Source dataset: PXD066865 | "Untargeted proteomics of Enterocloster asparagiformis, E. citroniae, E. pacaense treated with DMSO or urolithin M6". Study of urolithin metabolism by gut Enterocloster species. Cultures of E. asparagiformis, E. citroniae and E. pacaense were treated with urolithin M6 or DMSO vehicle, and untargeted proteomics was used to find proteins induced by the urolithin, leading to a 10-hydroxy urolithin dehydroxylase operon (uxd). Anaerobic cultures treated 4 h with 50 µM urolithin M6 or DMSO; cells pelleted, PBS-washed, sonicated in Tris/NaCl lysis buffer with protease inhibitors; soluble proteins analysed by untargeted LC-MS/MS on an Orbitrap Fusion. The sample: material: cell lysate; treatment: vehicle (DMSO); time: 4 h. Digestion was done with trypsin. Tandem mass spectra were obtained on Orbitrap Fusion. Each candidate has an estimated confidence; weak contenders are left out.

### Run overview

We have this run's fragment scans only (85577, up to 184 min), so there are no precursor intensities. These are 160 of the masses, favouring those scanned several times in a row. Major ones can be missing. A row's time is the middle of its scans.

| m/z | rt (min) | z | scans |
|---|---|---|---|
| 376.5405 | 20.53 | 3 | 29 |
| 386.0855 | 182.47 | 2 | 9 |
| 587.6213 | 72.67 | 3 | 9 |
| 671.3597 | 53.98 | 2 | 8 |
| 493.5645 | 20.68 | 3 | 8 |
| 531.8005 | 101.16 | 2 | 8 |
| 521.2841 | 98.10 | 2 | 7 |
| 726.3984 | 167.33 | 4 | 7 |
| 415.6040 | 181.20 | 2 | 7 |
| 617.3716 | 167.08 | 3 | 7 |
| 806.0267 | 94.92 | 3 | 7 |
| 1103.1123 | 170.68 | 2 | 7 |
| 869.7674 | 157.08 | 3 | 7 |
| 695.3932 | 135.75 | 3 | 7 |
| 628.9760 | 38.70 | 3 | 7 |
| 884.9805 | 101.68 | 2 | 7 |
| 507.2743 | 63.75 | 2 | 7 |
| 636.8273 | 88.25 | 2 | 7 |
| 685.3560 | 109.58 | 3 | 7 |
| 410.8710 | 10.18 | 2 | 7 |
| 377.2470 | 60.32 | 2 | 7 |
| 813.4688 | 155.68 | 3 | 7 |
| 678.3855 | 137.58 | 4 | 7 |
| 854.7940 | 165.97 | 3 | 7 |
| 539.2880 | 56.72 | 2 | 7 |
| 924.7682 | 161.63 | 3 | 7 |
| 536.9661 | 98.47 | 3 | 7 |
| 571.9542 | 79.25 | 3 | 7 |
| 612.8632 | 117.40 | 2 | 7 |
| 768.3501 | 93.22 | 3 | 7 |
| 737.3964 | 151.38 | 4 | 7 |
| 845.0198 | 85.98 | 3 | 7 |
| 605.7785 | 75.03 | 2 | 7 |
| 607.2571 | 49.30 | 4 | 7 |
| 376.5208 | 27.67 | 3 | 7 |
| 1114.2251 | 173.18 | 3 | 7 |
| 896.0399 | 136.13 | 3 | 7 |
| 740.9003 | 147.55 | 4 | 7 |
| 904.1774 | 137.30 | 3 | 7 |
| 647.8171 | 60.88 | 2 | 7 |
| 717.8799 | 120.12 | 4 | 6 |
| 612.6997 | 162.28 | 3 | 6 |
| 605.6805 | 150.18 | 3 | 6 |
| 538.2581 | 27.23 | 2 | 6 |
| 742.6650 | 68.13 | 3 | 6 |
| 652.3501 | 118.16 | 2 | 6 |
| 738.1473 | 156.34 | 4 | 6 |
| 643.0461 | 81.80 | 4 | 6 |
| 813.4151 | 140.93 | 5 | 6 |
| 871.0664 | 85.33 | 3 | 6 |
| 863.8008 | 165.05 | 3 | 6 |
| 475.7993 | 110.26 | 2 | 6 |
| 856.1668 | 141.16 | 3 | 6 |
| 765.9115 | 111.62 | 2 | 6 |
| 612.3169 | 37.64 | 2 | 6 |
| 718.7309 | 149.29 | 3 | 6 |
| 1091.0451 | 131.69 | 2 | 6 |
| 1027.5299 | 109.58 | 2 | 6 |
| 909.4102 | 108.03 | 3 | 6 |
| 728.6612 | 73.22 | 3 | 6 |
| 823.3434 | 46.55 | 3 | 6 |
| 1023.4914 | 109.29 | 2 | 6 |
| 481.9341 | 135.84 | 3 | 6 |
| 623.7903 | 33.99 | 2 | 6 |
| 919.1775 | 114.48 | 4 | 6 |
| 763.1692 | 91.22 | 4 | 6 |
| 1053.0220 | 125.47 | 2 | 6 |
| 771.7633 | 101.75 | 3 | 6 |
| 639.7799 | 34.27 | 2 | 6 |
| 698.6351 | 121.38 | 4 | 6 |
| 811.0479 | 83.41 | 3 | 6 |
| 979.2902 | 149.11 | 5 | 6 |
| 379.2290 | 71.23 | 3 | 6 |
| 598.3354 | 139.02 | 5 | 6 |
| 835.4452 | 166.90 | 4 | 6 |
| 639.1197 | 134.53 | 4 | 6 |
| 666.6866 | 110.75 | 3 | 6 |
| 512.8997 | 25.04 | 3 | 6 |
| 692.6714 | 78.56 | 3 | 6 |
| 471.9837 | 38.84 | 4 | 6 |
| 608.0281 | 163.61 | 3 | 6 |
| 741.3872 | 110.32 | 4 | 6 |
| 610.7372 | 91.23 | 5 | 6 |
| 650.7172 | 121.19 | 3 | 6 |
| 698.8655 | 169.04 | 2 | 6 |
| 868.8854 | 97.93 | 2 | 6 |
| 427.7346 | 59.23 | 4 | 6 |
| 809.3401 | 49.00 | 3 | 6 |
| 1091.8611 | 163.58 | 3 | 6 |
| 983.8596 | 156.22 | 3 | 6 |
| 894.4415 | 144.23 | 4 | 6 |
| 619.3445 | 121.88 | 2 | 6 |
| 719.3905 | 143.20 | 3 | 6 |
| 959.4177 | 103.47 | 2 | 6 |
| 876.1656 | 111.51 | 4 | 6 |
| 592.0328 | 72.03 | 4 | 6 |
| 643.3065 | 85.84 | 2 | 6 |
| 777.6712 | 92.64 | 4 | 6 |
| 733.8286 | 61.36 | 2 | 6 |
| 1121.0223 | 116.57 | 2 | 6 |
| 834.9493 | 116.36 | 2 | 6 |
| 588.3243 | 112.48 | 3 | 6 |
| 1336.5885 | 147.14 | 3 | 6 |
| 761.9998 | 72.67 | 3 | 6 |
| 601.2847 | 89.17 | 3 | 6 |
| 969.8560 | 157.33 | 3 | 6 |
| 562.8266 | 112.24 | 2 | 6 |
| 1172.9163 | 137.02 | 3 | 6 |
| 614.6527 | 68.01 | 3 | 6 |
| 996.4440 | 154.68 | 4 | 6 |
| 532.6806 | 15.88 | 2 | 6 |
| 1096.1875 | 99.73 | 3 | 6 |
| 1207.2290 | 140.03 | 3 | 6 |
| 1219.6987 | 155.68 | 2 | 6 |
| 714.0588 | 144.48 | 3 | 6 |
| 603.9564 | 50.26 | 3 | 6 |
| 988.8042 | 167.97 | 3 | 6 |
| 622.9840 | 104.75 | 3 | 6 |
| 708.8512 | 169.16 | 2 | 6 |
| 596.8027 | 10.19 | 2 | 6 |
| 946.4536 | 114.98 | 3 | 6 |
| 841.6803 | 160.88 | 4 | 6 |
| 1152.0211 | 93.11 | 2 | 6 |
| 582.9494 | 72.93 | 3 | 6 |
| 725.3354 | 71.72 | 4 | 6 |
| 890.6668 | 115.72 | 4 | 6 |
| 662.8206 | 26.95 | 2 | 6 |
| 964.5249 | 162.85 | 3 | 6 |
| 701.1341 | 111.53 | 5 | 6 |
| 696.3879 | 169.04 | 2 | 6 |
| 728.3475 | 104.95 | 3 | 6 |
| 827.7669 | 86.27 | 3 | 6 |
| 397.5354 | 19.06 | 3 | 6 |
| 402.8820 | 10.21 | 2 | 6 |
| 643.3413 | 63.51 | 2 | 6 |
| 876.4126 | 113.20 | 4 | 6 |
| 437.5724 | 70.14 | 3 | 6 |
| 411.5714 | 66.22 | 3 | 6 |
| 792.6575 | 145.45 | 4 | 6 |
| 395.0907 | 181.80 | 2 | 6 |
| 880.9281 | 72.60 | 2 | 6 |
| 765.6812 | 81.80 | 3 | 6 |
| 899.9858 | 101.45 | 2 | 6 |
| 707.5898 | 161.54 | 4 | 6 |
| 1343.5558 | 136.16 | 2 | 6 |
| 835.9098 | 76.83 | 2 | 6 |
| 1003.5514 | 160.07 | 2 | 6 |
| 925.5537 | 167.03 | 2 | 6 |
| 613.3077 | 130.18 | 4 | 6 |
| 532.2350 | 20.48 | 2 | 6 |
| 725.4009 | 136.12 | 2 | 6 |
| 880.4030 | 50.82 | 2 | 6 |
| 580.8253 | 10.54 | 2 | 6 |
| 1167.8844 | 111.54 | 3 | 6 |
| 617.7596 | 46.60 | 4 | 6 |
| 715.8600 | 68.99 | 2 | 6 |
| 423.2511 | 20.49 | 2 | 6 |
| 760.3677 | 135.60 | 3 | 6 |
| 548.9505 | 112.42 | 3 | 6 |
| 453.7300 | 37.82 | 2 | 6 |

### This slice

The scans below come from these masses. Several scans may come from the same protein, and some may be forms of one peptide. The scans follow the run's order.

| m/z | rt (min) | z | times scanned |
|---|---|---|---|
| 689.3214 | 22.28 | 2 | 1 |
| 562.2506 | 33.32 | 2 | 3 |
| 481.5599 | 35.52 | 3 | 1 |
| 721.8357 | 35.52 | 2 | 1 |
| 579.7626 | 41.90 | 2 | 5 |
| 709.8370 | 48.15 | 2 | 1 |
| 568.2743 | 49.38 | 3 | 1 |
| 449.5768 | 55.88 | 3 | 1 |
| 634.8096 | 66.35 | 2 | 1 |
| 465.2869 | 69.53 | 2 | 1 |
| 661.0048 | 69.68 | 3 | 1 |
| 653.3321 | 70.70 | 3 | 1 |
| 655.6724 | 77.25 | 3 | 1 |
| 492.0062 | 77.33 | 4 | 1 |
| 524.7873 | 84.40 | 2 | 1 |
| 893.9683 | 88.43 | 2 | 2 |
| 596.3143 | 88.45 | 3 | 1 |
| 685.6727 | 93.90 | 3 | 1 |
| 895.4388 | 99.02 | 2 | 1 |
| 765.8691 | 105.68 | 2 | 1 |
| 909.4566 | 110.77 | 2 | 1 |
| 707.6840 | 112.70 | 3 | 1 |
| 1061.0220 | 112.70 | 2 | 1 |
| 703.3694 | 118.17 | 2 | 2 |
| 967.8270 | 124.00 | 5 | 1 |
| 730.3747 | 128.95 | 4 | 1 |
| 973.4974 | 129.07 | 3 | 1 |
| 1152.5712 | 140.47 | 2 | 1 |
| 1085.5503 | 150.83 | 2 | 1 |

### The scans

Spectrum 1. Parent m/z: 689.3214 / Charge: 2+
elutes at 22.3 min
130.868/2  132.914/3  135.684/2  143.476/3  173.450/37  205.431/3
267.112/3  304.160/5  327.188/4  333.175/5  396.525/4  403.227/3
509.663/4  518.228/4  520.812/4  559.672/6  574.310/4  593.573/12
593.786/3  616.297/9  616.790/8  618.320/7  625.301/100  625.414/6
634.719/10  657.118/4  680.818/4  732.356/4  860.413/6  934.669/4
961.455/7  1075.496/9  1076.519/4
Fragment assignments: y2 +ER = 304.160, y3 +V = 403.227, y5 +SQ = 618.320, y6 +N = 732.356, y7 +Q = 860.413, y8 +T = 961.455, y9 +N = 1075.496, b5 = 518.228, y10-NH3^2 = 593.786, p-NH3^2 = 680.818
Shortlist:
1. SSQNTQNSQVER 99%

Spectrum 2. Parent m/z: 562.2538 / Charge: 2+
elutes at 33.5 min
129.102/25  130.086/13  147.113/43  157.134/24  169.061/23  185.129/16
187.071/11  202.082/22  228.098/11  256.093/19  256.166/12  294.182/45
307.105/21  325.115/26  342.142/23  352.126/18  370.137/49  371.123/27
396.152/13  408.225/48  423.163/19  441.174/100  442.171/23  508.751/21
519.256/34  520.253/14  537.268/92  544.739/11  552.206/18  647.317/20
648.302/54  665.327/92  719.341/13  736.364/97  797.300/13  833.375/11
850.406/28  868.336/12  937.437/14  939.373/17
Fragment assignments: y1 +K = 147.113, y2 +F = 294.182, y3 +N = 408.225, y4 +E = 537.268, y5 +Q = 665.327, y6 +A = 736.364, y7 +N = 850.406, y8 +S = 937.437, b2 +EG = 187.071, y1-H2O = 129.102, y1-NH3 = 130.086, y4-H2O = 519.256, y5-H2O = 647.317, y5-NH3 = 648.302, y6-NH3 = 719.341, y7-NH3 = 833.375, b2-H2O = 169.061, b3-H2O = 256.093, b4-H2O = 370.137, b4-NH3 = 371.123, b5-H2O = 441.174, internal-SN = 202.082
Shortlist:
1. EGSNAQENFK 99%
Likely co-fragmented peptide: ALAATDGDM[Oxidation]DK, charge 2, m/z 562.25; its peaks: b2 = 185.129, b3 = 256.166, y7 = 797.300, y8 = 868.336, y9 = 939.373

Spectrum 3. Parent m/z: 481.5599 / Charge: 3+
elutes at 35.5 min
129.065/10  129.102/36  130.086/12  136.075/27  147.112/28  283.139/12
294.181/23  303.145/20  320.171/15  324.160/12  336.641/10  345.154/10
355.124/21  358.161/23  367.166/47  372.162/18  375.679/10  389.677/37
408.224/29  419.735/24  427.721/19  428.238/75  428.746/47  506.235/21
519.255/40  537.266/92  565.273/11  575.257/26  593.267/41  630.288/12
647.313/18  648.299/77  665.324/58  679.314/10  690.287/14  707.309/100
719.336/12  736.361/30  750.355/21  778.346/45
Compared with scan 2, the neutral mass is about 319.16 Da heavier. Recurring here: scan 2's y1, y2, y3, y4, y5 and y6. Moved by the same mass: that scan's b2 to 506.235 (b4 here).
Fragment assignments: y1 +K = 147.112, y2 +F = 294.181, y3 +N = 408.224, y4 +E = 537.266, y5 +Q = 665.324, y6 +A = 736.361, b2 +YR = 320.171, b4 +EG = 506.235, b5 +S = 593.267, b6 +N = 707.309, b7 +A = 778.346, b7^2 = 389.677, y1-H2O = 129.102, y1-NH3 = 130.086, y4-H2O = 519.255, y5-H2O = 647.313, y5-NH3 = 648.299, y5-H2O^2 = 324.160, y6-NH3 = 719.336, b2-NH3 = 303.145, b6-NH3 = 690.287, b6-H2O^2 = 345.154, a5 = 565.273, a6 = 679.314, a7 = 750.355, imm Y = 136.075
Shortlist:
1. YREGSNAQENFK 99%

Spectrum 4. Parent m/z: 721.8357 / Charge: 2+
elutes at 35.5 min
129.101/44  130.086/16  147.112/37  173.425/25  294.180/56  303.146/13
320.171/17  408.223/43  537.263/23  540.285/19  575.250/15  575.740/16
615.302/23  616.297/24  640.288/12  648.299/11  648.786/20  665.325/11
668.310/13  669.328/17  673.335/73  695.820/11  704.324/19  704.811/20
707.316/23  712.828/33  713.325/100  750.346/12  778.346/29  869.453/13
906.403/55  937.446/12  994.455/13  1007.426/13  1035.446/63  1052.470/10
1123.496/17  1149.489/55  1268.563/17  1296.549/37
The same neutral mass as scan 3, at another charge and at about the same time. Shared peaks include that scan's b2, b6, b7, y1, y2, y3, y4 and y5.
Fragment assignments: y1 +K = 147.112, y2 +F = 294.180, y3 +N = 408.223, y4 +E = 537.263, y5 +Q = 665.325, y8 +SNA = 937.446, y9 +G = 994.455, y10 +E = 1123.496, b2 +YR = 320.171, b6 = 707.316, b7 +A = 778.346, b8 +Q = 906.403, b9 +E = 1035.446, b10 +N = 1149.489, b10^2 = 575.250, b11 +F = 1296.549, b11^2 = 648.786, y1-H2O = 129.101, y1-NH3 = 130.086, y5-NH3 = 648.299, b2-NH3 = 303.146, a7 = 750.346, a11 = 1268.563, p-H2O^2 = 712.828, p-NH3^2 = 713.325
Shortlist:
1. YREGSNAQENFK 99%

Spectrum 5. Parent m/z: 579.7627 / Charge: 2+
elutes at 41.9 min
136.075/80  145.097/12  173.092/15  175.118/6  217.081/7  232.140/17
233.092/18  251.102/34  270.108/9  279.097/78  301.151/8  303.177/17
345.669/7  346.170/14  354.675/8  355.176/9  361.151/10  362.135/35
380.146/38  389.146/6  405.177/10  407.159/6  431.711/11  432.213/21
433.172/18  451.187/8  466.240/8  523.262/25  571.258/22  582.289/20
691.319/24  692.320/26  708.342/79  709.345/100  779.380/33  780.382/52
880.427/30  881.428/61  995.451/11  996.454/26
Fragment assignments: y1 +R = 175.118, y2 +G = 232.140, y3 +A = 303.177, y4 +Y = 466.240, y5 +G = 523.262, y7 +QG = 708.342, y7^2 = 354.675, y8 +A = 779.380, y9 +T = 880.427, y10 +D = 995.451, b2 +YD = 279.097, b3 +T = 380.146, b4 +A = 451.187, y7-NH3 = 691.319, y9-H2O^2 = 431.711, b3-H2O = 362.135, b4-H2O = 433.172, a2 = 251.102, internal-TA-CO = 145.097, internal-TA = 173.092, internal-DT = 217.081, internal-TAQ = 301.151, imm Y = 136.075
Shortlist:
1. YDTAQGGYAGR 99%

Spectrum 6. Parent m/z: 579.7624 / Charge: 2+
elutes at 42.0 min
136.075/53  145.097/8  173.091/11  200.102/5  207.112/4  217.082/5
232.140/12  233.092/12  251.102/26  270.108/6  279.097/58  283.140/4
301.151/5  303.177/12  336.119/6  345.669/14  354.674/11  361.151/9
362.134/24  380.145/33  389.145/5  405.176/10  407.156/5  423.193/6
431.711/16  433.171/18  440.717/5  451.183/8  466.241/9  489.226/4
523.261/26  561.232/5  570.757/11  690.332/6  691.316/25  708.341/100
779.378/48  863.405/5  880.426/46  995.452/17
Same precursor as scan 5 and at about the same time. The peaks in common include that scan's y3, y4, y5, y7, y7^2, y8, y9 and y10.
Fragment assignments: y2 +GR = 232.140, y3 +A = 303.177, y4 +Y = 466.241, y5 +G = 523.261, y7 +QG = 708.341, y7^2 = 354.674, y8 +A = 779.378, y9 +T = 880.426, y9^2 = 440.717, y10 +D = 995.452, b2 +YD = 279.097, b3 +T = 380.145, b4 +A = 451.183, y7-NH3 = 691.316, y9-NH3 = 863.405, y9-H2O^2 = 431.711, y10-H2O^2 = 489.226, b3-H2O = 362.134, b4-H2O = 433.171, b5-H2O = 561.232, a2 = 251.102, p-H2O^2 = 570.757, internal-TA-CO = 145.097, internal-TA = 173.091, internal-AQ = 200.102, internal-DT = 217.082, internal-TAQ-H2O = 283.140, internal-TAQ = 301.151, imm Y = 136.075
Shortlist:
1. YDTAQGGYAGR 99%

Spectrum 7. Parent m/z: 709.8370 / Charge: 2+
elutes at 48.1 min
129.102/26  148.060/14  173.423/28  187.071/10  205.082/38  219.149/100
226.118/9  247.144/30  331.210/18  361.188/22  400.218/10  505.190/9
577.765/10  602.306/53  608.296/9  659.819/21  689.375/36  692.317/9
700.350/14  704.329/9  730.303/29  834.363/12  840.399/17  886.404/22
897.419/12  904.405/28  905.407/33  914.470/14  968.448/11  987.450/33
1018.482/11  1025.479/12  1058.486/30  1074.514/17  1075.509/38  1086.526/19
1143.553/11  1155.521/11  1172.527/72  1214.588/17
Fragment assignments: y1 +E = 148.060, y2 +G = 205.082, y6 = 505.190, y8 +PQ = 730.303, y9 +R = 886.404, y10 +T = 987.450, y11 +A = 1058.486, y12 +N = 1172.527, b2 +FV = 247.144, b3 +N = 361.188, b6 +ATR = 689.375, b8 +PQ = 914.470, b10 +GD = 1086.526, b11 +G = 1143.553, b12 +A = 1214.588, y2-H2O = 187.071, y12-H2O^2 = 577.765, a2 = 219.149, internal-PQ = 226.118
Shortlist:
1. FVNATRPQGDGAGE 99%

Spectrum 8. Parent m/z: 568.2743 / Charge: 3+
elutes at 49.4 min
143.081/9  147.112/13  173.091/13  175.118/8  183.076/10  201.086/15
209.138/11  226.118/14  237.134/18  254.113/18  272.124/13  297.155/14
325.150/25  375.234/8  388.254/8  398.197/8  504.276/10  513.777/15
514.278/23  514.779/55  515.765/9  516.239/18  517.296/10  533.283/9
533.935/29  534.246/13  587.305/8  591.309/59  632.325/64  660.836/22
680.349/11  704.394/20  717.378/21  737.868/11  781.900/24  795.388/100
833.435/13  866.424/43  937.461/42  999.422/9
Fragment assignments: y1 +R = 175.118, y3 +IS = 375.234, y4 +E = 504.276, y5 +S = 591.309, y6 +I = 704.394, y7 +E = 833.435, y11^2 = 680.349, y12^2 +D = 737.868, b9 = 999.422
Shortlist:
1. GGNDNRQQEISEISR 99%

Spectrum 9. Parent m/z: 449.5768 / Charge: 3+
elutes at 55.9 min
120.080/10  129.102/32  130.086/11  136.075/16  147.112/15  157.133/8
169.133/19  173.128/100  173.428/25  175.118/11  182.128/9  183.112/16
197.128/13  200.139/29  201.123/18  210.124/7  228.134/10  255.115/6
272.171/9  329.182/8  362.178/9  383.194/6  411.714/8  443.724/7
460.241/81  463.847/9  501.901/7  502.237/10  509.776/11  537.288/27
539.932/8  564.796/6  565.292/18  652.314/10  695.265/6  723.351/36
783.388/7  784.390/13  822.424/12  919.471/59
Fragment assignments: y1 +R = 175.118, y2 +P = 272.171, y4 +HQ = 537.288, y5 +D = 652.314, y6 +A = 723.351, y6^2 = 362.178, y7 +V = 822.424, y7^2 = 411.714, y8 +P = 919.471, y8^2 = 460.241, y9^2 +V = 509.776, b2 +SI = 201.123, b3 +Q = 329.182, y10-H2O^2 = 564.796, y10-NH3^2 = 565.292, b2-H2O = 183.112, a2 = 173.128, internal-VP-CO = 169.133, internal-VP = 197.128, internal-QV-CO = 200.139, internal-QV = 228.134, internal-PVAD = 383.194
Shortlist:
1. SIQVPVADHQPR 99%

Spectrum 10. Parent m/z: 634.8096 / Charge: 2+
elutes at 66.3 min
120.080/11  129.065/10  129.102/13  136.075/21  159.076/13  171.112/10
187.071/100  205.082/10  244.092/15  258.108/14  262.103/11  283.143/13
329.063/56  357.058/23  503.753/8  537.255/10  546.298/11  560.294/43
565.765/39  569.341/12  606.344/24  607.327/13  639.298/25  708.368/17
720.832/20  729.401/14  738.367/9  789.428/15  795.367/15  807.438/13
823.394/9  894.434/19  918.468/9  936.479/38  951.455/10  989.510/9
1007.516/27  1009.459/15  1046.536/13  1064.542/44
Fragment assignments: y2 +EG = 205.082, y3 +G = 262.103, b2 +LG = 171.112, b6 = 607.327, b7 +T = 708.368, b8 +V = 807.438, b9 +E = 936.479, b10 +A = 1007.516, b11 +G = 1064.542, y2-H2O = 187.071, y3-H2O = 244.092, y9-H2O = 894.434, y10-H2O = 951.455, b8-H2O = 789.428, b9-H2O = 918.468, b10-H2O = 989.510, b11-H2O = 1046.536, internal-AG = 129.065, internal-EAG = 258.108
Shortlist:
1. LGEGLHTVEAGEG 99%

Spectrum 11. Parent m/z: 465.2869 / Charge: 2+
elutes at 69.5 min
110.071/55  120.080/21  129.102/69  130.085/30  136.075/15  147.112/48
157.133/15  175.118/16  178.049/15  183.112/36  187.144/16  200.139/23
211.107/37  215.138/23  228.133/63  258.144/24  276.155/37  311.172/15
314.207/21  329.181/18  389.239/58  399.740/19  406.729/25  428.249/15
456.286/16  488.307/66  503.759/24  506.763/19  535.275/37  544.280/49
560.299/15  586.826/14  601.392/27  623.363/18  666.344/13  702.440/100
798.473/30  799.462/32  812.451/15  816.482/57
Fragment assignments: y1 +K = 147.112, y2 +E = 276.155, y3 +I = 389.239, y4 +V = 488.307, y5 +L = 601.392, y6 +T = 702.440, y7 +N = 816.482, b2 +LN = 228.133, b3 +T = 329.181, y1-H2O = 129.102, y1-NH3 = 130.085, y2-H2O = 258.144, y7-H2O = 798.473, y7-NH3 = 799.462, y7-H2O^2 = 399.740, b2-NH3 = 211.107, b3-H2O = 311.172, a2 = 200.139, p-H2O^2 = 456.286, internal-TL-CO = 187.144, internal-TL = 215.138, internal-TLV = 314.207, internal-NTLV = 428.249
Shortlist:
1. LNTLVIEK 99%

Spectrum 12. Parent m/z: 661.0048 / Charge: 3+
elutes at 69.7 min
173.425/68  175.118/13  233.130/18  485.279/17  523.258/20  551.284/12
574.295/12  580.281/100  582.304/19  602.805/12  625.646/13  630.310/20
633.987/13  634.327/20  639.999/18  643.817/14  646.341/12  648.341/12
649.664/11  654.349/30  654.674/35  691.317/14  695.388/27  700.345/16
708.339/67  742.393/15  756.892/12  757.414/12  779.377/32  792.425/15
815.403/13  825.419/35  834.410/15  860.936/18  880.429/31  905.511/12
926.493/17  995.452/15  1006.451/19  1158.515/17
Relative to scan 5, this peptide measures about 822.48 Da heavier. Shared peaks include that scan's y1, y5, y7, y8, y9 and y10.
Fragment assignments: y1 +R = 175.118, y5 = 523.258, y6 +G = 580.281, y7 +Q = 708.339, y8 +A = 779.377, y9 +T = 880.429, y10 +D = 995.452, y11 +Y = 1158.515, y13^2 +LK = 700.345, y14^2 +L = 756.892, y15^2 +H = 825.419, y16^2 +A = 860.936, y16^3 = 574.295, b5 = 582.304, b6 +L = 695.388, b9^2 +KYD = 551.284, y7-NH3 = 691.317, a2 = 233.130
Shortlist:
1. M[Oxidation]LAHLLKYDTAQGGYAGR 99%

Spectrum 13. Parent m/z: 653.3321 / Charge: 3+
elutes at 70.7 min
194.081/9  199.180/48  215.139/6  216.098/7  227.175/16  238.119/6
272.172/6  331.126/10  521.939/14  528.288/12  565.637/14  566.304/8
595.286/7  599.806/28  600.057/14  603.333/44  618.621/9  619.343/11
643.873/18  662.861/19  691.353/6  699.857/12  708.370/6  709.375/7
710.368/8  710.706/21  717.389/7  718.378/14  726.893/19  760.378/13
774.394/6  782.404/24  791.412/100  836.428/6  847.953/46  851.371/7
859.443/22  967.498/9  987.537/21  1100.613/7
Fragment assignments: no assignments
Shortlist: none found

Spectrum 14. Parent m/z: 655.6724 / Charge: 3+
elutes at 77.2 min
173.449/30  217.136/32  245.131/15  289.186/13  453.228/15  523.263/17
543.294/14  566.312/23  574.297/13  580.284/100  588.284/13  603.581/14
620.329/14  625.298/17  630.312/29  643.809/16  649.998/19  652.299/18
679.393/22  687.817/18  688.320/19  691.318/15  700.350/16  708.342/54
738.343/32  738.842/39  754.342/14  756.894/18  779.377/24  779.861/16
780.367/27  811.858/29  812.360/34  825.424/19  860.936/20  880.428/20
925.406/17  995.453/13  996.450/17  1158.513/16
Relative to scan 12, the neutral mass is about 16.00 Da lighter. Recurring here: scan 12's y9, y10, y11, y13^2, y14^2, y15^2, y16^2 and y16^3. Shifted by that mass, divided by the ion's charge: that scan's b5 to 566.312, b6 to 679.393, b9^2 to 543.294.
Fragment assignments: y5 = 523.263, y6 +G = 580.284, y7 +Q = 708.342, y8 +A = 779.377, y9 +T = 880.428, y10 +D = 995.453, y11 +Y = 1158.513, y12^2 +K = 643.809, y13^2 +L = 700.350, y14^2 +L = 756.894, y15^2 +H = 825.424, y16^2 +A = 860.936, y16^3 = 574.297, b2 +ML = 245.131, b4 +AH = 453.228, b5 +L = 566.312, b6 +L = 679.393, b9^2 +KYD = 543.294, y7-NH3 = 691.318, b11-H2O^2 = 620.329, a2 = 217.136, p-NH3^3 = 649.998
Shortlist:
1. MLAHLLKYDTAQGGYAGR 99%

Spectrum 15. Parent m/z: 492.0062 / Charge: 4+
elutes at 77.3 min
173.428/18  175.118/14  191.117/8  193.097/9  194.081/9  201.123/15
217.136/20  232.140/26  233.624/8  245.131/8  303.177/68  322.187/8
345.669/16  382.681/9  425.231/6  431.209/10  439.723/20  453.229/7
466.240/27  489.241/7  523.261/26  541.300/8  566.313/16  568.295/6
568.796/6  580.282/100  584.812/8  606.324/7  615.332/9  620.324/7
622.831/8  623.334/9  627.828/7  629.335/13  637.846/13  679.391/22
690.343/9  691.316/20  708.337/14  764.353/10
The same neutral mass as scan 14, at another charge and at about the same time. The peaks in common include scan 14's b2, b4, b5, b6, y5, y6 and y7.
Fragment assignments: y1 +R = 175.118, y2 +G = 232.140, y3 +A = 303.177, y4 +Y = 466.240, y4^2 = 233.624, y5 +G = 523.261, y6 +G = 580.282, y7 +Q = 708.337, b2 +ML = 245.131, b4 +AH = 453.229, b5 +L = 566.313, b6 +L = 679.391, b11^2 = 629.335, y7-NH3 = 691.316, b10-H2O^2 = 584.812, b11-H2O^2 = 620.324, a2 = 217.136, a4 = 425.231, internal-LAH = 322.187
Shortlist:
1. MLAHLLKYDTAQGGYAGR 99%

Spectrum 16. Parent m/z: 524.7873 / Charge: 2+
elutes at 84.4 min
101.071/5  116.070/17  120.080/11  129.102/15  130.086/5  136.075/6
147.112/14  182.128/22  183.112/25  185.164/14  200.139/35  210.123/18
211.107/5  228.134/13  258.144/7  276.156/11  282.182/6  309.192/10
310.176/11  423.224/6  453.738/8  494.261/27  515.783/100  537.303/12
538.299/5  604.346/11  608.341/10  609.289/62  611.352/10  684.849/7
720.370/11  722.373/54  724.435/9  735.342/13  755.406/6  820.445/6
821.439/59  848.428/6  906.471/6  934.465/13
Fragment assignments: y1 +K = 147.112, y2 +E = 276.156, y3 +F = 423.224, y4 +A = 494.261, y5 +D = 609.289, y6 +I = 722.373, y7 +V = 821.439, b2 +QV = 228.134, y1-H2O = 129.102, y1-NH3 = 130.086, y2-H2O = 258.144, b2-H2O = 210.123, b2-NH3 = 211.107, b3-H2O = 309.192, b3-NH3 = 310.176, b5-H2O = 537.303, b6-H2O = 608.341, b7-H2O = 755.406, a1 = 101.071, a2 = 200.139, p-H2O^2 = 515.783, imm F = 120.080
Shortlist:
1. QVVIDAFEK 99%

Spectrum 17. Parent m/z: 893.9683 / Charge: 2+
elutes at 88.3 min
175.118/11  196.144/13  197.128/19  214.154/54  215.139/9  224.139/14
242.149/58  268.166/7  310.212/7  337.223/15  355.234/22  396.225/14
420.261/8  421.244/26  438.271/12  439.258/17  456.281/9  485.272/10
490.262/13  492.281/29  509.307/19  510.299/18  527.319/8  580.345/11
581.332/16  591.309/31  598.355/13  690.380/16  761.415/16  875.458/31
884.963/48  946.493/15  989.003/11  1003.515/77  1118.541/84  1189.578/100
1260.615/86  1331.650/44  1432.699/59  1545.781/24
Fragment assignments: y1 +R = 175.118, y4 +SVE = 490.262, y5 +T = 591.309, y6 +V = 690.380, y7 +A = 761.415, y8 +N = 875.458, y9 +A = 946.493, y10 +G = 1003.515, y11 +D = 1118.541, y12 +A = 1189.578, y13 +A = 1260.615, y14 +A = 1331.650, y15 +T = 1432.699, y16 +I = 1545.781, b2 +QI = 242.149, b3 +I = 355.234, b4 +T = 456.281, b5 +A = 527.319, b6 +A = 598.355, b2-H2O = 224.139, b3-H2O = 337.223, b4-H2O = 438.271, b4-NH3 = 439.258, b5-H2O = 509.307, b6-H2O = 580.345, b6-NH3 = 581.332, a2 = 214.154, p-H2O^2 = 884.963, internal-IT-H2O = 197.128, internal-IT = 215.139
Shortlist:
1. QIITAAADGANAVTSVER 99%

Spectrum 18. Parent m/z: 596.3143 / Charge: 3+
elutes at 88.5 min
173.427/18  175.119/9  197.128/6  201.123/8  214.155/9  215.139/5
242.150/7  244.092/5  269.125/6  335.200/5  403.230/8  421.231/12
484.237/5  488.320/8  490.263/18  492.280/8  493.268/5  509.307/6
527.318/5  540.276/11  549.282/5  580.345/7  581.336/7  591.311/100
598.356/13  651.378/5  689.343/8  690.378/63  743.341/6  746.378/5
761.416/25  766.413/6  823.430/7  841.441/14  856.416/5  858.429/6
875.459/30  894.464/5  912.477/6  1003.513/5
The same neutral mass as scan 17, at another charge and at about the same time. Recurring here: that scan's b6, y1, y4, y5, y6, y7, y8 and y10.
Fragment assignments: y1 +R = 175.119, y3 +VE = 403.230, y4 +S = 490.263, y5 +T = 591.311, y6 +V = 690.378, y7 +A = 761.416, y8 +N = 875.459, y10 +GA = 1003.513, b2 +QI = 242.150, b5 +ITA = 527.318, b6 +A = 598.356, b9 +ADG = 841.441, b10 +A = 912.477, y8-NH3 = 858.429, b5-H2O = 509.307, b6-H2O = 580.345, b6-NH3 = 581.336, b7-H2O = 651.378, b8-H2O = 766.413, b9-H2O = 823.430, b10-H2O = 894.464, a2 = 214.155, internal-IT-H2O = 197.128, internal-VT = 201.123, internal-IT = 215.139, internal-ADG = 244.092
Shortlist:
1. QIITAAADGANAVTSVER 99%

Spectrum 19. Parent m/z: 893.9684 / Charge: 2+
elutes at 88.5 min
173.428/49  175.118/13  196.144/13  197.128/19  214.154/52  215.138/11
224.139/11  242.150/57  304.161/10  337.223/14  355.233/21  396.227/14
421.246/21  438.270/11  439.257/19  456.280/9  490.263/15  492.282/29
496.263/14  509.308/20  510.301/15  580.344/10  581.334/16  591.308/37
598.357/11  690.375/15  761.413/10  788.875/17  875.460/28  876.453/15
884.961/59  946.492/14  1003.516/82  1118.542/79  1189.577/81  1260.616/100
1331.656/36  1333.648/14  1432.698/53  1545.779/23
The same precursor as scan 17 and at about the same time. The peaks in common include scan 17's y9, y10, y11, y12, y13, y14, y15 and y16.
Fragment assignments: y1 +R = 175.118, y2 +E = 304.161, y4 +SV = 490.263, y5 +T = 591.308, y6 +V = 690.375, y7 +A = 761.413, y8 +N = 875.460, y9 +A = 946.492, y10 +G = 1003.516, y11 +D = 1118.542, y12 +A = 1189.577, y13 +A = 1260.616, y14 +A = 1331.656, y15 +T = 1432.698, y16 +I = 1545.779, b2 +QI = 242.150, b3 +I = 355.233, b4 +T = 456.280, b6 +AA = 598.357, b2-H2O = 224.139, b3-H2O = 337.223, b4-H2O = 438.270, b4-NH3 = 439.257, b5-H2O = 509.308, b6-H2O = 580.344, b6-NH3 = 581.334, a2 = 214.154, p-H2O^2 = 884.961, internal-IT-H2O = 197.128, internal-IT = 215.138
Shortlist:
1. QIITAAADGANAVTSVER 99%

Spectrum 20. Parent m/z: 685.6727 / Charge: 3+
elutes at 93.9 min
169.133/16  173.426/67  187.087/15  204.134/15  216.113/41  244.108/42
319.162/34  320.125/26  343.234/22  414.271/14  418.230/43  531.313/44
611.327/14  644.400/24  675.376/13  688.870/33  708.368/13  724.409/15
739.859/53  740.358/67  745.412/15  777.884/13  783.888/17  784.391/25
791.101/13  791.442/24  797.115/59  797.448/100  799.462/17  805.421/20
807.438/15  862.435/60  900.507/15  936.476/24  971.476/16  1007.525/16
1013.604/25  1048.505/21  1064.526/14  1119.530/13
Relative to scan 10, the neutral mass is about 786.39 Da heavier. Recurring here: that scan's b7, b8, b9, b10 and b11. Shifted by that mass: that scan's y3 to 1048.505 (y10 here).
Fragment assignments: y2 +GK = 204.134, y3 +D = 319.162, y4 +V = 418.230, y5 +I = 531.313, y6 +I = 644.400, y7 +C[+58.0055] = 805.421, y8 +G = 862.435, y10 +GE = 1048.505, y11 +A = 1119.530, y19^2 = 971.476, b7 = 708.368, b8 +V = 807.438, b9 +E = 936.476, b10 +A = 1007.525, b11 +G = 1064.526
Shortlist:
1. LGEGLHTVEAGEGC[+58.0055]IIVDGK 90%

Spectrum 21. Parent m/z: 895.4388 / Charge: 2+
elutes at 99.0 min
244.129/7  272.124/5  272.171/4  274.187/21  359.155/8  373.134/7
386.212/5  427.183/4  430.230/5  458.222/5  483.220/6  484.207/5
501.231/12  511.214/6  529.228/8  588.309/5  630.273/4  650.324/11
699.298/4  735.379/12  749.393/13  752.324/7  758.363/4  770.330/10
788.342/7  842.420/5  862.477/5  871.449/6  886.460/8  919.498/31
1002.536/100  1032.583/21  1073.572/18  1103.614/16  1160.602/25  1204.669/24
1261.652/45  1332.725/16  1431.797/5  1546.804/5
Fragment assignments: y2 +VR = 274.187, y6 = 588.309, y7 +F = 735.379, y10 +PGI = 1002.536, y11 +A = 1073.572, y12 +S = 1160.602, y13 +T = 1261.652, b4 = 373.134, b6 +GV = 529.228, b7 +T = 630.273, b9 +SA = 788.342, b6-H2O = 511.214, b8-H2O = 699.298, b9-H2O = 770.330, a6 = 501.231, internal-DGV = 272.124
Shortlist:
1. AGEDGVTSAPGIFAAGDVR 90%

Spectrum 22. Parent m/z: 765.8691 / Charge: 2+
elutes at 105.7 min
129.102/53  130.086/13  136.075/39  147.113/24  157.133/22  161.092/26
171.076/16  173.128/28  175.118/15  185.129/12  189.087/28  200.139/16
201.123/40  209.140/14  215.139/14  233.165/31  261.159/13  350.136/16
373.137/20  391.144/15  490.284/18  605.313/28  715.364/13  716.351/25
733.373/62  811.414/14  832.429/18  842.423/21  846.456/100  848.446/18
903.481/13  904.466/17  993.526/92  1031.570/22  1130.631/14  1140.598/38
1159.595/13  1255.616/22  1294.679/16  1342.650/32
Fragment assignments: y1 +K = 147.113, y4 +ETL = 490.284, y5 +D = 605.313, y6 +Q = 733.373, y7 +L = 846.456, y8 +F = 993.526, y9 +F = 1140.598, y10 +D = 1255.616, y11 +S = 1342.650, b2 +TS = 189.087, b4 +SD = 391.144, y1-H2O = 129.102, y1-NH3 = 130.086, y6-H2O = 715.364, y6-NH3 = 716.351, b2-H2O = 171.076, b4-H2O = 373.137, a2 = 161.092, internal-TL = 215.139, internal-FL-CO = 233.165, internal-FL = 261.159, internal-SDF = 350.136
Shortlist:
1. TSSDFFLQDETLK 99%

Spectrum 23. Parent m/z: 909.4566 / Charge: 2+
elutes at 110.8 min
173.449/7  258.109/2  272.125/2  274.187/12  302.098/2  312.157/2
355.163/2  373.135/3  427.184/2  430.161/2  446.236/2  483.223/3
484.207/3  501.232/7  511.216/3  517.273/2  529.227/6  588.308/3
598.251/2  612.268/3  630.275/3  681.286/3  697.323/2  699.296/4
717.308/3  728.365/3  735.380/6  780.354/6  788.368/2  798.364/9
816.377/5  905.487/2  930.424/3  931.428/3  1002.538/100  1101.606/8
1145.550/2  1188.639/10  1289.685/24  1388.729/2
Fragment assignments: y2 +VR = 274.187, y4 +GD = 446.236, y5 +A = 517.273, y6 +A = 588.308, y7 +F = 735.380, y9 +GI = 905.487, y10 +P = 1002.538, y11 +V = 1101.606, y12 +S = 1188.639, y13 +T = 1289.685, b3 +AGE = 258.109, b4 +D = 373.135, b5 +G = 430.161, b6 +V = 529.227, b7 +T = 630.275, b8 +S = 717.308, b9 +V = 816.377, b6-H2O = 511.216, b7-H2O = 612.268, b8-H2O = 699.296, b9-H2O = 798.364, a6 = 501.232, internal-DGV = 272.125, internal-GED = 302.098
Shortlist:
1. AGEDGVTSVPGIFAAGDVR 99%

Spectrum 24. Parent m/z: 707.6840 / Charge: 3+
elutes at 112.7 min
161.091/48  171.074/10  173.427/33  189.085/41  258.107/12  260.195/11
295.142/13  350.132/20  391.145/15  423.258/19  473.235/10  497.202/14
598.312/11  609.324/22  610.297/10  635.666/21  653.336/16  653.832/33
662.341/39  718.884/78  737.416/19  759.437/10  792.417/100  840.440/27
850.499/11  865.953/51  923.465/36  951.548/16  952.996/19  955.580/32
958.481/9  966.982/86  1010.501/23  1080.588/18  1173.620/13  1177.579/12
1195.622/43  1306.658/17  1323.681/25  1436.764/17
Compared with scan 22, the neutral mass is about 590.31 Da heavier. Recurring here: scan 22's b2 and b4. Moved by the same mass: that scan's y1 to 737.416 (y6 here), y4 to 1080.588 (y9 here), y5 to 1195.622 (y10 here), y6 to 1323.681 (y11 here), y7 to 1436.764 (y12 here).
Fragment assignments: y2 +LK = 260.195, y3 +Y = 423.258, y5 +AD = 609.324, y6 +K = 737.416, y7 +L = 850.499, y8 +T = 951.548, y9 +E = 1080.588, y10 +D = 1195.622, y10^2 = 598.312, y11 +Q = 1323.681, y11^2 = 662.341, y12 +L = 1436.764, y12^2 = 718.884, y13^2 +F = 792.417, y14^2 +F = 865.953, y15^2 +D = 923.465, y16^2 +S = 966.982, y17^2 +S = 1010.501, b2 +TS = 189.085, b4 +SD = 391.145, y11-NH3 = 1306.658, y11-H2O^2 = 653.336, y11-NH3^2 = 653.832, y16-NH3^2 = 958.481, b2-H2O = 171.074, b3-H2O = 258.107, a2 = 161.091, internal-FF = 295.142, internal-SDF = 350.132, internal-SDFF = 497.202
Shortlist:
1. TSSDFFLQDETLKADYLK 99%

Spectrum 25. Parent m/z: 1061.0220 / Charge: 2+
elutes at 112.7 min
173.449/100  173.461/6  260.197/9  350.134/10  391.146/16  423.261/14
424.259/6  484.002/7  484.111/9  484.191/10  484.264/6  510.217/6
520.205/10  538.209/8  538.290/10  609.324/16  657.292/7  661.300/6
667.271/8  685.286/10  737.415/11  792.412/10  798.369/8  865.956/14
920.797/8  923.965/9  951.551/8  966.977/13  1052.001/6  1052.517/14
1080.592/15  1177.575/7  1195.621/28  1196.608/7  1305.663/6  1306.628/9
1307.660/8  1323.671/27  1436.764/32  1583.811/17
Same neutral mass as scan 24, in a different charge state and at about the same time. Recurring here: scan 24's y8, y9, y10, y11, y12, y13^2, y14^2 and y16^2.
Fragment assignments: y2 +LK = 260.197, y3 +Y = 423.261, y4 +D = 538.290, y5 +A = 609.324, y6 +K = 737.415, y8 +TL = 951.551, y9 +E = 1080.592, y10 +D = 1195.621, y11 +Q = 1323.671, y12 +L = 1436.764, y13 +F = 1583.811, y13^2 = 792.412, y14^2 +F = 865.956, y16^2 +SD = 966.977, b4 = 391.146, b5 +F = 538.209, b6 +F = 685.286, b7 +L = 798.369, y11-H2O = 1305.663, b5-H2O = 520.205, b6-H2O = 667.271, a5 = 510.217, a6 = 657.292, p-H2O^2 = 1052.001, p-NH3^2 = 1052.517, internal-SDF = 350.134
Shortlist:
1. TSSDFFLQDETLKADYLK 99%

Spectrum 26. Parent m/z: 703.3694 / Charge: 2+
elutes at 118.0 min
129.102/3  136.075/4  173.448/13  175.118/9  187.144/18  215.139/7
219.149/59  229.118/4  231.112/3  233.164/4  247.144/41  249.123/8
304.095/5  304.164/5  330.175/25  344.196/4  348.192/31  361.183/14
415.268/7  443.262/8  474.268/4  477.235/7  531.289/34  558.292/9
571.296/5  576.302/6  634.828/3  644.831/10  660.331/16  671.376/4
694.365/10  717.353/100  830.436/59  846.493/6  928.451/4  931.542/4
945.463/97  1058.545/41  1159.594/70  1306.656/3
Fragment assignments: y1 +R = 175.118, y2 +E = 304.164, y3 +G = 361.183, y4 +L = 474.268, y5 +G = 531.289, y6 +E = 660.331, y7 +G = 717.353, y8 +L = 830.436, y9 +D = 945.463, y10 +L = 1058.545, y11 +T = 1159.594, y12 +F = 1306.656, b2 +VF = 247.144, b3 +T = 348.192, b5 +LD = 576.302, y11-H2O^2 = 571.296, y12-H2O^2 = 644.831, b4-H2O = 443.262, b5-H2O = 558.292, b6-H2O = 671.376, a2 = 219.149, p-H2O^2 = 694.365, internal-TL-CO = 187.144, internal-TL = 215.139, internal-LD = 229.118, internal-FT-H2O = 231.112, internal-FT = 249.123, internal-FTLD = 477.235
Shortlist:
1. VFTLDLGEGLGER 99%

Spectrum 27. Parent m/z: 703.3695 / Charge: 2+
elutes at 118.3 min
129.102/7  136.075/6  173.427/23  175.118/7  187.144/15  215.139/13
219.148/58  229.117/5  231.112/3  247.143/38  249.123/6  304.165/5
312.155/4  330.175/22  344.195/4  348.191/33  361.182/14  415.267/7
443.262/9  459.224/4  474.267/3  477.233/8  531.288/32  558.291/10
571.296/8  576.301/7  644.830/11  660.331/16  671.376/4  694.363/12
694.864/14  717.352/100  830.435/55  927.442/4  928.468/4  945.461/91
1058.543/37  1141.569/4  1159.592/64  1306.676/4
Same precursor as scan 26 and at about the same time. The peaks in common include scan 26's y4, y5, y6, y7, y8, y9, y10 and y11.
Fragment assignments: y1 +R = 175.118, y2 +E = 304.165, y3 +G = 361.182, y4 +L = 474.267, y5 +G = 531.288, y6 +E = 660.331, y7 +G = 717.352, y8 +L = 830.435, y9 +D = 945.461, y10 +L = 1058.543, y11 +T = 1159.592, b2 +VF = 247.143, b3 +T = 348.191, b5 +LD = 576.301, y11-H2O^2 = 571.296, y12-H2O^2 = 644.830, b4-H2O = 443.262, b5-H2O = 558.291, b6-H2O = 671.376, a2 = 219.148, p-H2O^2 = 694.363, internal-TL-CO = 187.144, internal-TL = 215.139, internal-LD = 229.117, internal-FT-H2O = 231.112, internal-FT = 249.123, internal-FTLD = 477.233, p-H2O^2+i = 694.864
Shortlist:
1. VFTLDLGEGLGER 99%

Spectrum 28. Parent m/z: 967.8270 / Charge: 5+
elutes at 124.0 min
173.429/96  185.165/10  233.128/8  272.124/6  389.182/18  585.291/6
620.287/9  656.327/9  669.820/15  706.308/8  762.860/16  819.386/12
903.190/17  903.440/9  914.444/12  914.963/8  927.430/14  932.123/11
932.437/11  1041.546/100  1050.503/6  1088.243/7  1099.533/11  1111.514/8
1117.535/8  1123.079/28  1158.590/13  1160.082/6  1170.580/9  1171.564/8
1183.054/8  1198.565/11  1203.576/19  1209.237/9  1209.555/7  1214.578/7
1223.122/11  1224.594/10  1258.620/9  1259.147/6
Fragment assignments: no assignments
Shortlist: no reliable match

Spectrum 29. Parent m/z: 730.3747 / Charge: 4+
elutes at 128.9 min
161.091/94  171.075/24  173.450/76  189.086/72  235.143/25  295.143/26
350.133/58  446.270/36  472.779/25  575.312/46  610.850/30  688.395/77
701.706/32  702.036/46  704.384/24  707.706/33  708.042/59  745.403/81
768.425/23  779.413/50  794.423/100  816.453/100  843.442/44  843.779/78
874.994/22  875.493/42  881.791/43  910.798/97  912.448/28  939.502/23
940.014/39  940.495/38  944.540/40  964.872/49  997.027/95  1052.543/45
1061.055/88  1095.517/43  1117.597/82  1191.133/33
Relative to scan 24, this peptide measures about 797.44 Da heavier. The peaks in common include scan 24's b2. Moved by the same mass, divided by the ion's charge: scan 24's y10^2 to 997.027 (y17^2 here), y11^2 to 1061.055 (y18^2 here), y12^2 to 1117.597 (y19^2 here), y13^2 to 1191.133 (y20^2 here).
Fragment assignments: y4 = 446.270, y5 +E = 575.312, y6 +L = 688.395, y7 +Q = 816.453, y8 +K = 944.540, y8^2 = 472.779, y10^2 +YL = 610.850, y15^2 = 874.994, y17^2 +DE = 997.027, y18^2 +Q = 1061.055, y18^3 = 707.706, y19^2 +L = 1117.597, y19^3 = 745.403, y20^2 +F = 1191.133, y20^3 = 794.423, y21^3 +F = 843.442, y22^3 +D = 881.791, y23^3 +S = 910.798, b2 +TS = 189.086, y18-NH3^2 = 1052.543, b2-H2O = 171.075, a2 = 161.091, internal-FF = 295.143, internal-SDF = 350.133, y18^3+i = 708.042, y21^3+i = 843.779, y15^2+i = 875.493
Shortlist:
1. TSSDFFLQDETLKADYLKQLEATVR 99%

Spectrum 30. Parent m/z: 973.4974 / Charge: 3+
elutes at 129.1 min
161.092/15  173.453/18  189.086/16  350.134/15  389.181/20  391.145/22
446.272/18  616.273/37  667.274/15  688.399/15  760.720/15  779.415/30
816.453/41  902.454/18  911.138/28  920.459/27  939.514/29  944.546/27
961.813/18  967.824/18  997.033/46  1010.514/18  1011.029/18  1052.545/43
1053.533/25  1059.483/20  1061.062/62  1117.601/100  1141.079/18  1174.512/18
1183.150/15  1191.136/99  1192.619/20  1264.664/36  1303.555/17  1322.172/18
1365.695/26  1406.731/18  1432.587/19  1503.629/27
Same neutral mass as scan 29, at another charge and at about the same time. Recurring here: scan 29's y4, y6, y7, y8, y17^2, y18^2, y19^2 and y20^2.
Fragment assignments: y4 = 446.272, y6 +LE = 688.399, y7 +Q = 816.453, y8 +K = 944.546, y16^2 = 939.514, y17^2 +D = 997.033, y18^2 +Q = 1061.062, y19^2 +L = 1117.601, y20^2 +F = 1191.136, y21^2 +F = 1264.664, y22^2 +D = 1322.172, y23^2 +S = 1365.695, b2 +TS = 189.086, b4 +SD = 391.145, y18-NH3^2 = 1052.545, b6-H2O = 667.274, a2 = 161.092, p-NH3^3 = 967.824, internal-SDF = 350.134
Shortlist:
1. TSSDFFLQDETLKADYLKQLEATVR 99%

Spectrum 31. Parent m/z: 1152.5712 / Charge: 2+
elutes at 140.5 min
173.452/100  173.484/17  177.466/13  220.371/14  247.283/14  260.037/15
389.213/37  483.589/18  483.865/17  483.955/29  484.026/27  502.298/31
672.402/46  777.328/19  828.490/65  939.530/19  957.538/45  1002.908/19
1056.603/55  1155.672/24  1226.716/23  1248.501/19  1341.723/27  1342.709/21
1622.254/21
Fragment assignments: y4 = 389.213, y5 +I = 502.298, y7 +GI = 672.402, y9 +GV = 828.490, y10 +E = 957.538, y11 +V = 1056.603, y12 +V = 1155.672, y13 +A = 1226.716, y14 +D = 1341.723, b8 = 777.328, y10-H2O = 939.530
Shortlist:
1. TGSLTDSDWDAVVEGVGIIGNAK 90%

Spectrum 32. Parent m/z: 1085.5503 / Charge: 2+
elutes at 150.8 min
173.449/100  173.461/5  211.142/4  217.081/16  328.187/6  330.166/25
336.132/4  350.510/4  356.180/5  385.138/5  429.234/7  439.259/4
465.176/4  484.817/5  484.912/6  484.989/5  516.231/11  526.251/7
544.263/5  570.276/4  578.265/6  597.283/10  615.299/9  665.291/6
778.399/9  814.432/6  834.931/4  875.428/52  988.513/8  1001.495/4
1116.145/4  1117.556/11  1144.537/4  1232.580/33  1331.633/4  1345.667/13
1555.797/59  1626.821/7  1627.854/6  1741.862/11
Fragment assignments: y2 +C[+58.0055]R = 336.132, y3 +E = 465.176, y4 +L = 578.265, y5 +S = 665.291, y7 +PL = 875.428, y8 +L = 988.513, y9 +E = 1117.556, y10 +D = 1232.580, y11 +I = 1345.667, y13 +PL = 1555.797, y13^2 = 778.399, y14 +A = 1626.821, y15 +D = 1741.862, b2 +SE = 217.081, b3 +L = 330.166, b4 +V = 429.234, b5 +D = 544.263, b6 +A = 615.299, b5-H2O = 526.251, b6-H2O = 597.283, internal-PL = 211.142, internal-LVD = 328.187
Shortlist:
1. SELVDAPLIDELPLSLEC[+58.0055]R 90%

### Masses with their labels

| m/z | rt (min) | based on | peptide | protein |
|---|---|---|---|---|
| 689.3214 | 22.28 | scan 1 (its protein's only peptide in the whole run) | SSQNTQNSQVER | D-galactose/methyl-galactoside binding periplasmic protein MglB (A0AA41K3W3) (rests on one peptide) |
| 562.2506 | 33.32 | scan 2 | EGSNAQENFK | Zinc-ribbon domain-containing protein (A0ABV1DFN5) |
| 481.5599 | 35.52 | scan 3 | YREGSNAQENFK | Zinc-ribbon domain-containing protein (A0ABV1DFN5) |
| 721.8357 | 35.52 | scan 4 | YREGSNAQENFK | Zinc-ribbon domain-containing protein (A0ABV1DFN5) |
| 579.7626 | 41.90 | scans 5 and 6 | YDTAQGGYAGR | Glyceraldehyde 3-phosphate dehydrogenase, NAD binding domain protein (C0CYN8) |
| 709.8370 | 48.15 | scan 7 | FVNATRPQGDGAGE | dnaB |
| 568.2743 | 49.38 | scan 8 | GGNDNRQQEISEISR | dnaB |
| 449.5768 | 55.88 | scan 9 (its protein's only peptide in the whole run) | SIQVPVADHQPR | Iron-only hydrogenase system regulator (A0ABV2FWM7) (rests on one peptide) |
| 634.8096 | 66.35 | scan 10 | LGEGLHTVEAGEG | Glyceraldehyde 3-phosphate dehydrogenase, NAD binding domain protein (C0CYN8) |
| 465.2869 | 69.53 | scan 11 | LNTLVIEK | trxB |
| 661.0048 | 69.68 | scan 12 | M[Oxidation]LAHLLKYDTAQGGYAGR | Glyceraldehyde 3-phosphate dehydrogenase, NAD binding domain protein (C0CYN8) |
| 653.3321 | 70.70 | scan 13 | unlabelled | - |
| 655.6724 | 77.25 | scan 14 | MLAHLLKYDTAQGGYAGR | Glyceraldehyde 3-phosphate dehydrogenase, NAD binding domain protein (C0CYN8) |
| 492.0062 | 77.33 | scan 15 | MLAHLLKYDTAQGGYAGR | Glyceraldehyde 3-phosphate dehydrogenase, NAD binding domain protein (C0CYN8) |
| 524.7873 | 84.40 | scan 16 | QVVIDAFEK | Zinc-ribbon domain-containing protein (A0ABV1DFN5) |
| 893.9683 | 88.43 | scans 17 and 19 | QIITAAADGANAVTSVER | trxB |
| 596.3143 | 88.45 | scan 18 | QIITAAADGANAVTSVER | trxB |
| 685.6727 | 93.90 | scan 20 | LGEGLHTVEAGEGC[+58.0055]IIVDGK | Glyceraldehyde 3-phosphate dehydrogenase, NAD binding domain protein (C0CYN8) |
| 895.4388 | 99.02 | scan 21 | AGEDGVTSAPGIFAAGDVR | trxB |
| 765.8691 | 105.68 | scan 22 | TSSDFFLQDETLK | Zinc-ribbon domain-containing protein (A0ABV1DFN5) |
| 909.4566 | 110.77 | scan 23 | AGEDGVTSVPGIFAAGDVR | a variant or close relative of trxB |
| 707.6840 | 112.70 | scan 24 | TSSDFFLQDETLKADYLK | Zinc-ribbon domain-containing protein (A0ABV1DFN5) |
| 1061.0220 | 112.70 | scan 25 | TSSDFFLQDETLKADYLK | Zinc-ribbon domain-containing protein (A0ABV1DFN5) |
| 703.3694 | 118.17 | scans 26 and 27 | VFTLDLGEGLGER | Zinc-ribbon domain-containing protein (A0ABV1DFN5) |
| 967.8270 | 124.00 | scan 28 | unlabelled | - |
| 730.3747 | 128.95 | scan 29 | TSSDFFLQDETLKADYLKQLEATVR | Zinc-ribbon domain-containing protein (A0ABV1DFN5) |
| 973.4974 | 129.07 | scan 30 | TSSDFFLQDETLKADYLKQLEATVR | Zinc-ribbon domain-containing protein (A0ABV1DFN5) |
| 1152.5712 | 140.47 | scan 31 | TGSLTDSDWDAVVEGVGIIGNAK | dnaB |
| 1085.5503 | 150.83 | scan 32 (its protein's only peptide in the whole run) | SELVDAPLIDELPLSLEC[+58.0055]R | Flavoredoxin (C0CZQ5) (rests on one peptide) |

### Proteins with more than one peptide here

- Scans 2, 3, 4, 16, 22, 24, 25, 26, 27, 29 and 30: 7 peptides of Zinc-ribbon domain-containing protein (WMQ36_23885, A0ABV1DFN5, Enterocloster hominis). These scans cover residues 143-151, 252-264, 316-327 and 367-391 of its 653 residues.
- Scans 5, 6, 10, 12, 14, 15 and 20: 4 peptides of Glyceraldehyde 3-phosphate dehydrogenase, NAD binding domain protein (CLOSTASPAR_02115, C0CYN8, [Clostridium] asparagiforme). These scans cover residues 40-77 of its 78 residues.
- Scans 7, 8 and 31: 3 peptides of Replicative DNA helicase (dnaB, C0CUJ6, [Clostridium] asparagiforme). These scans cover residues 265-287, 331-345 and 439-452 of its 452 residues.
- Scans 11, 17, 18, 19, 21 and 23: 4 peptides of Thioredoxin reductase (trxB, A0A3E2V481, Enterocloster citroniae) or of its close relatives.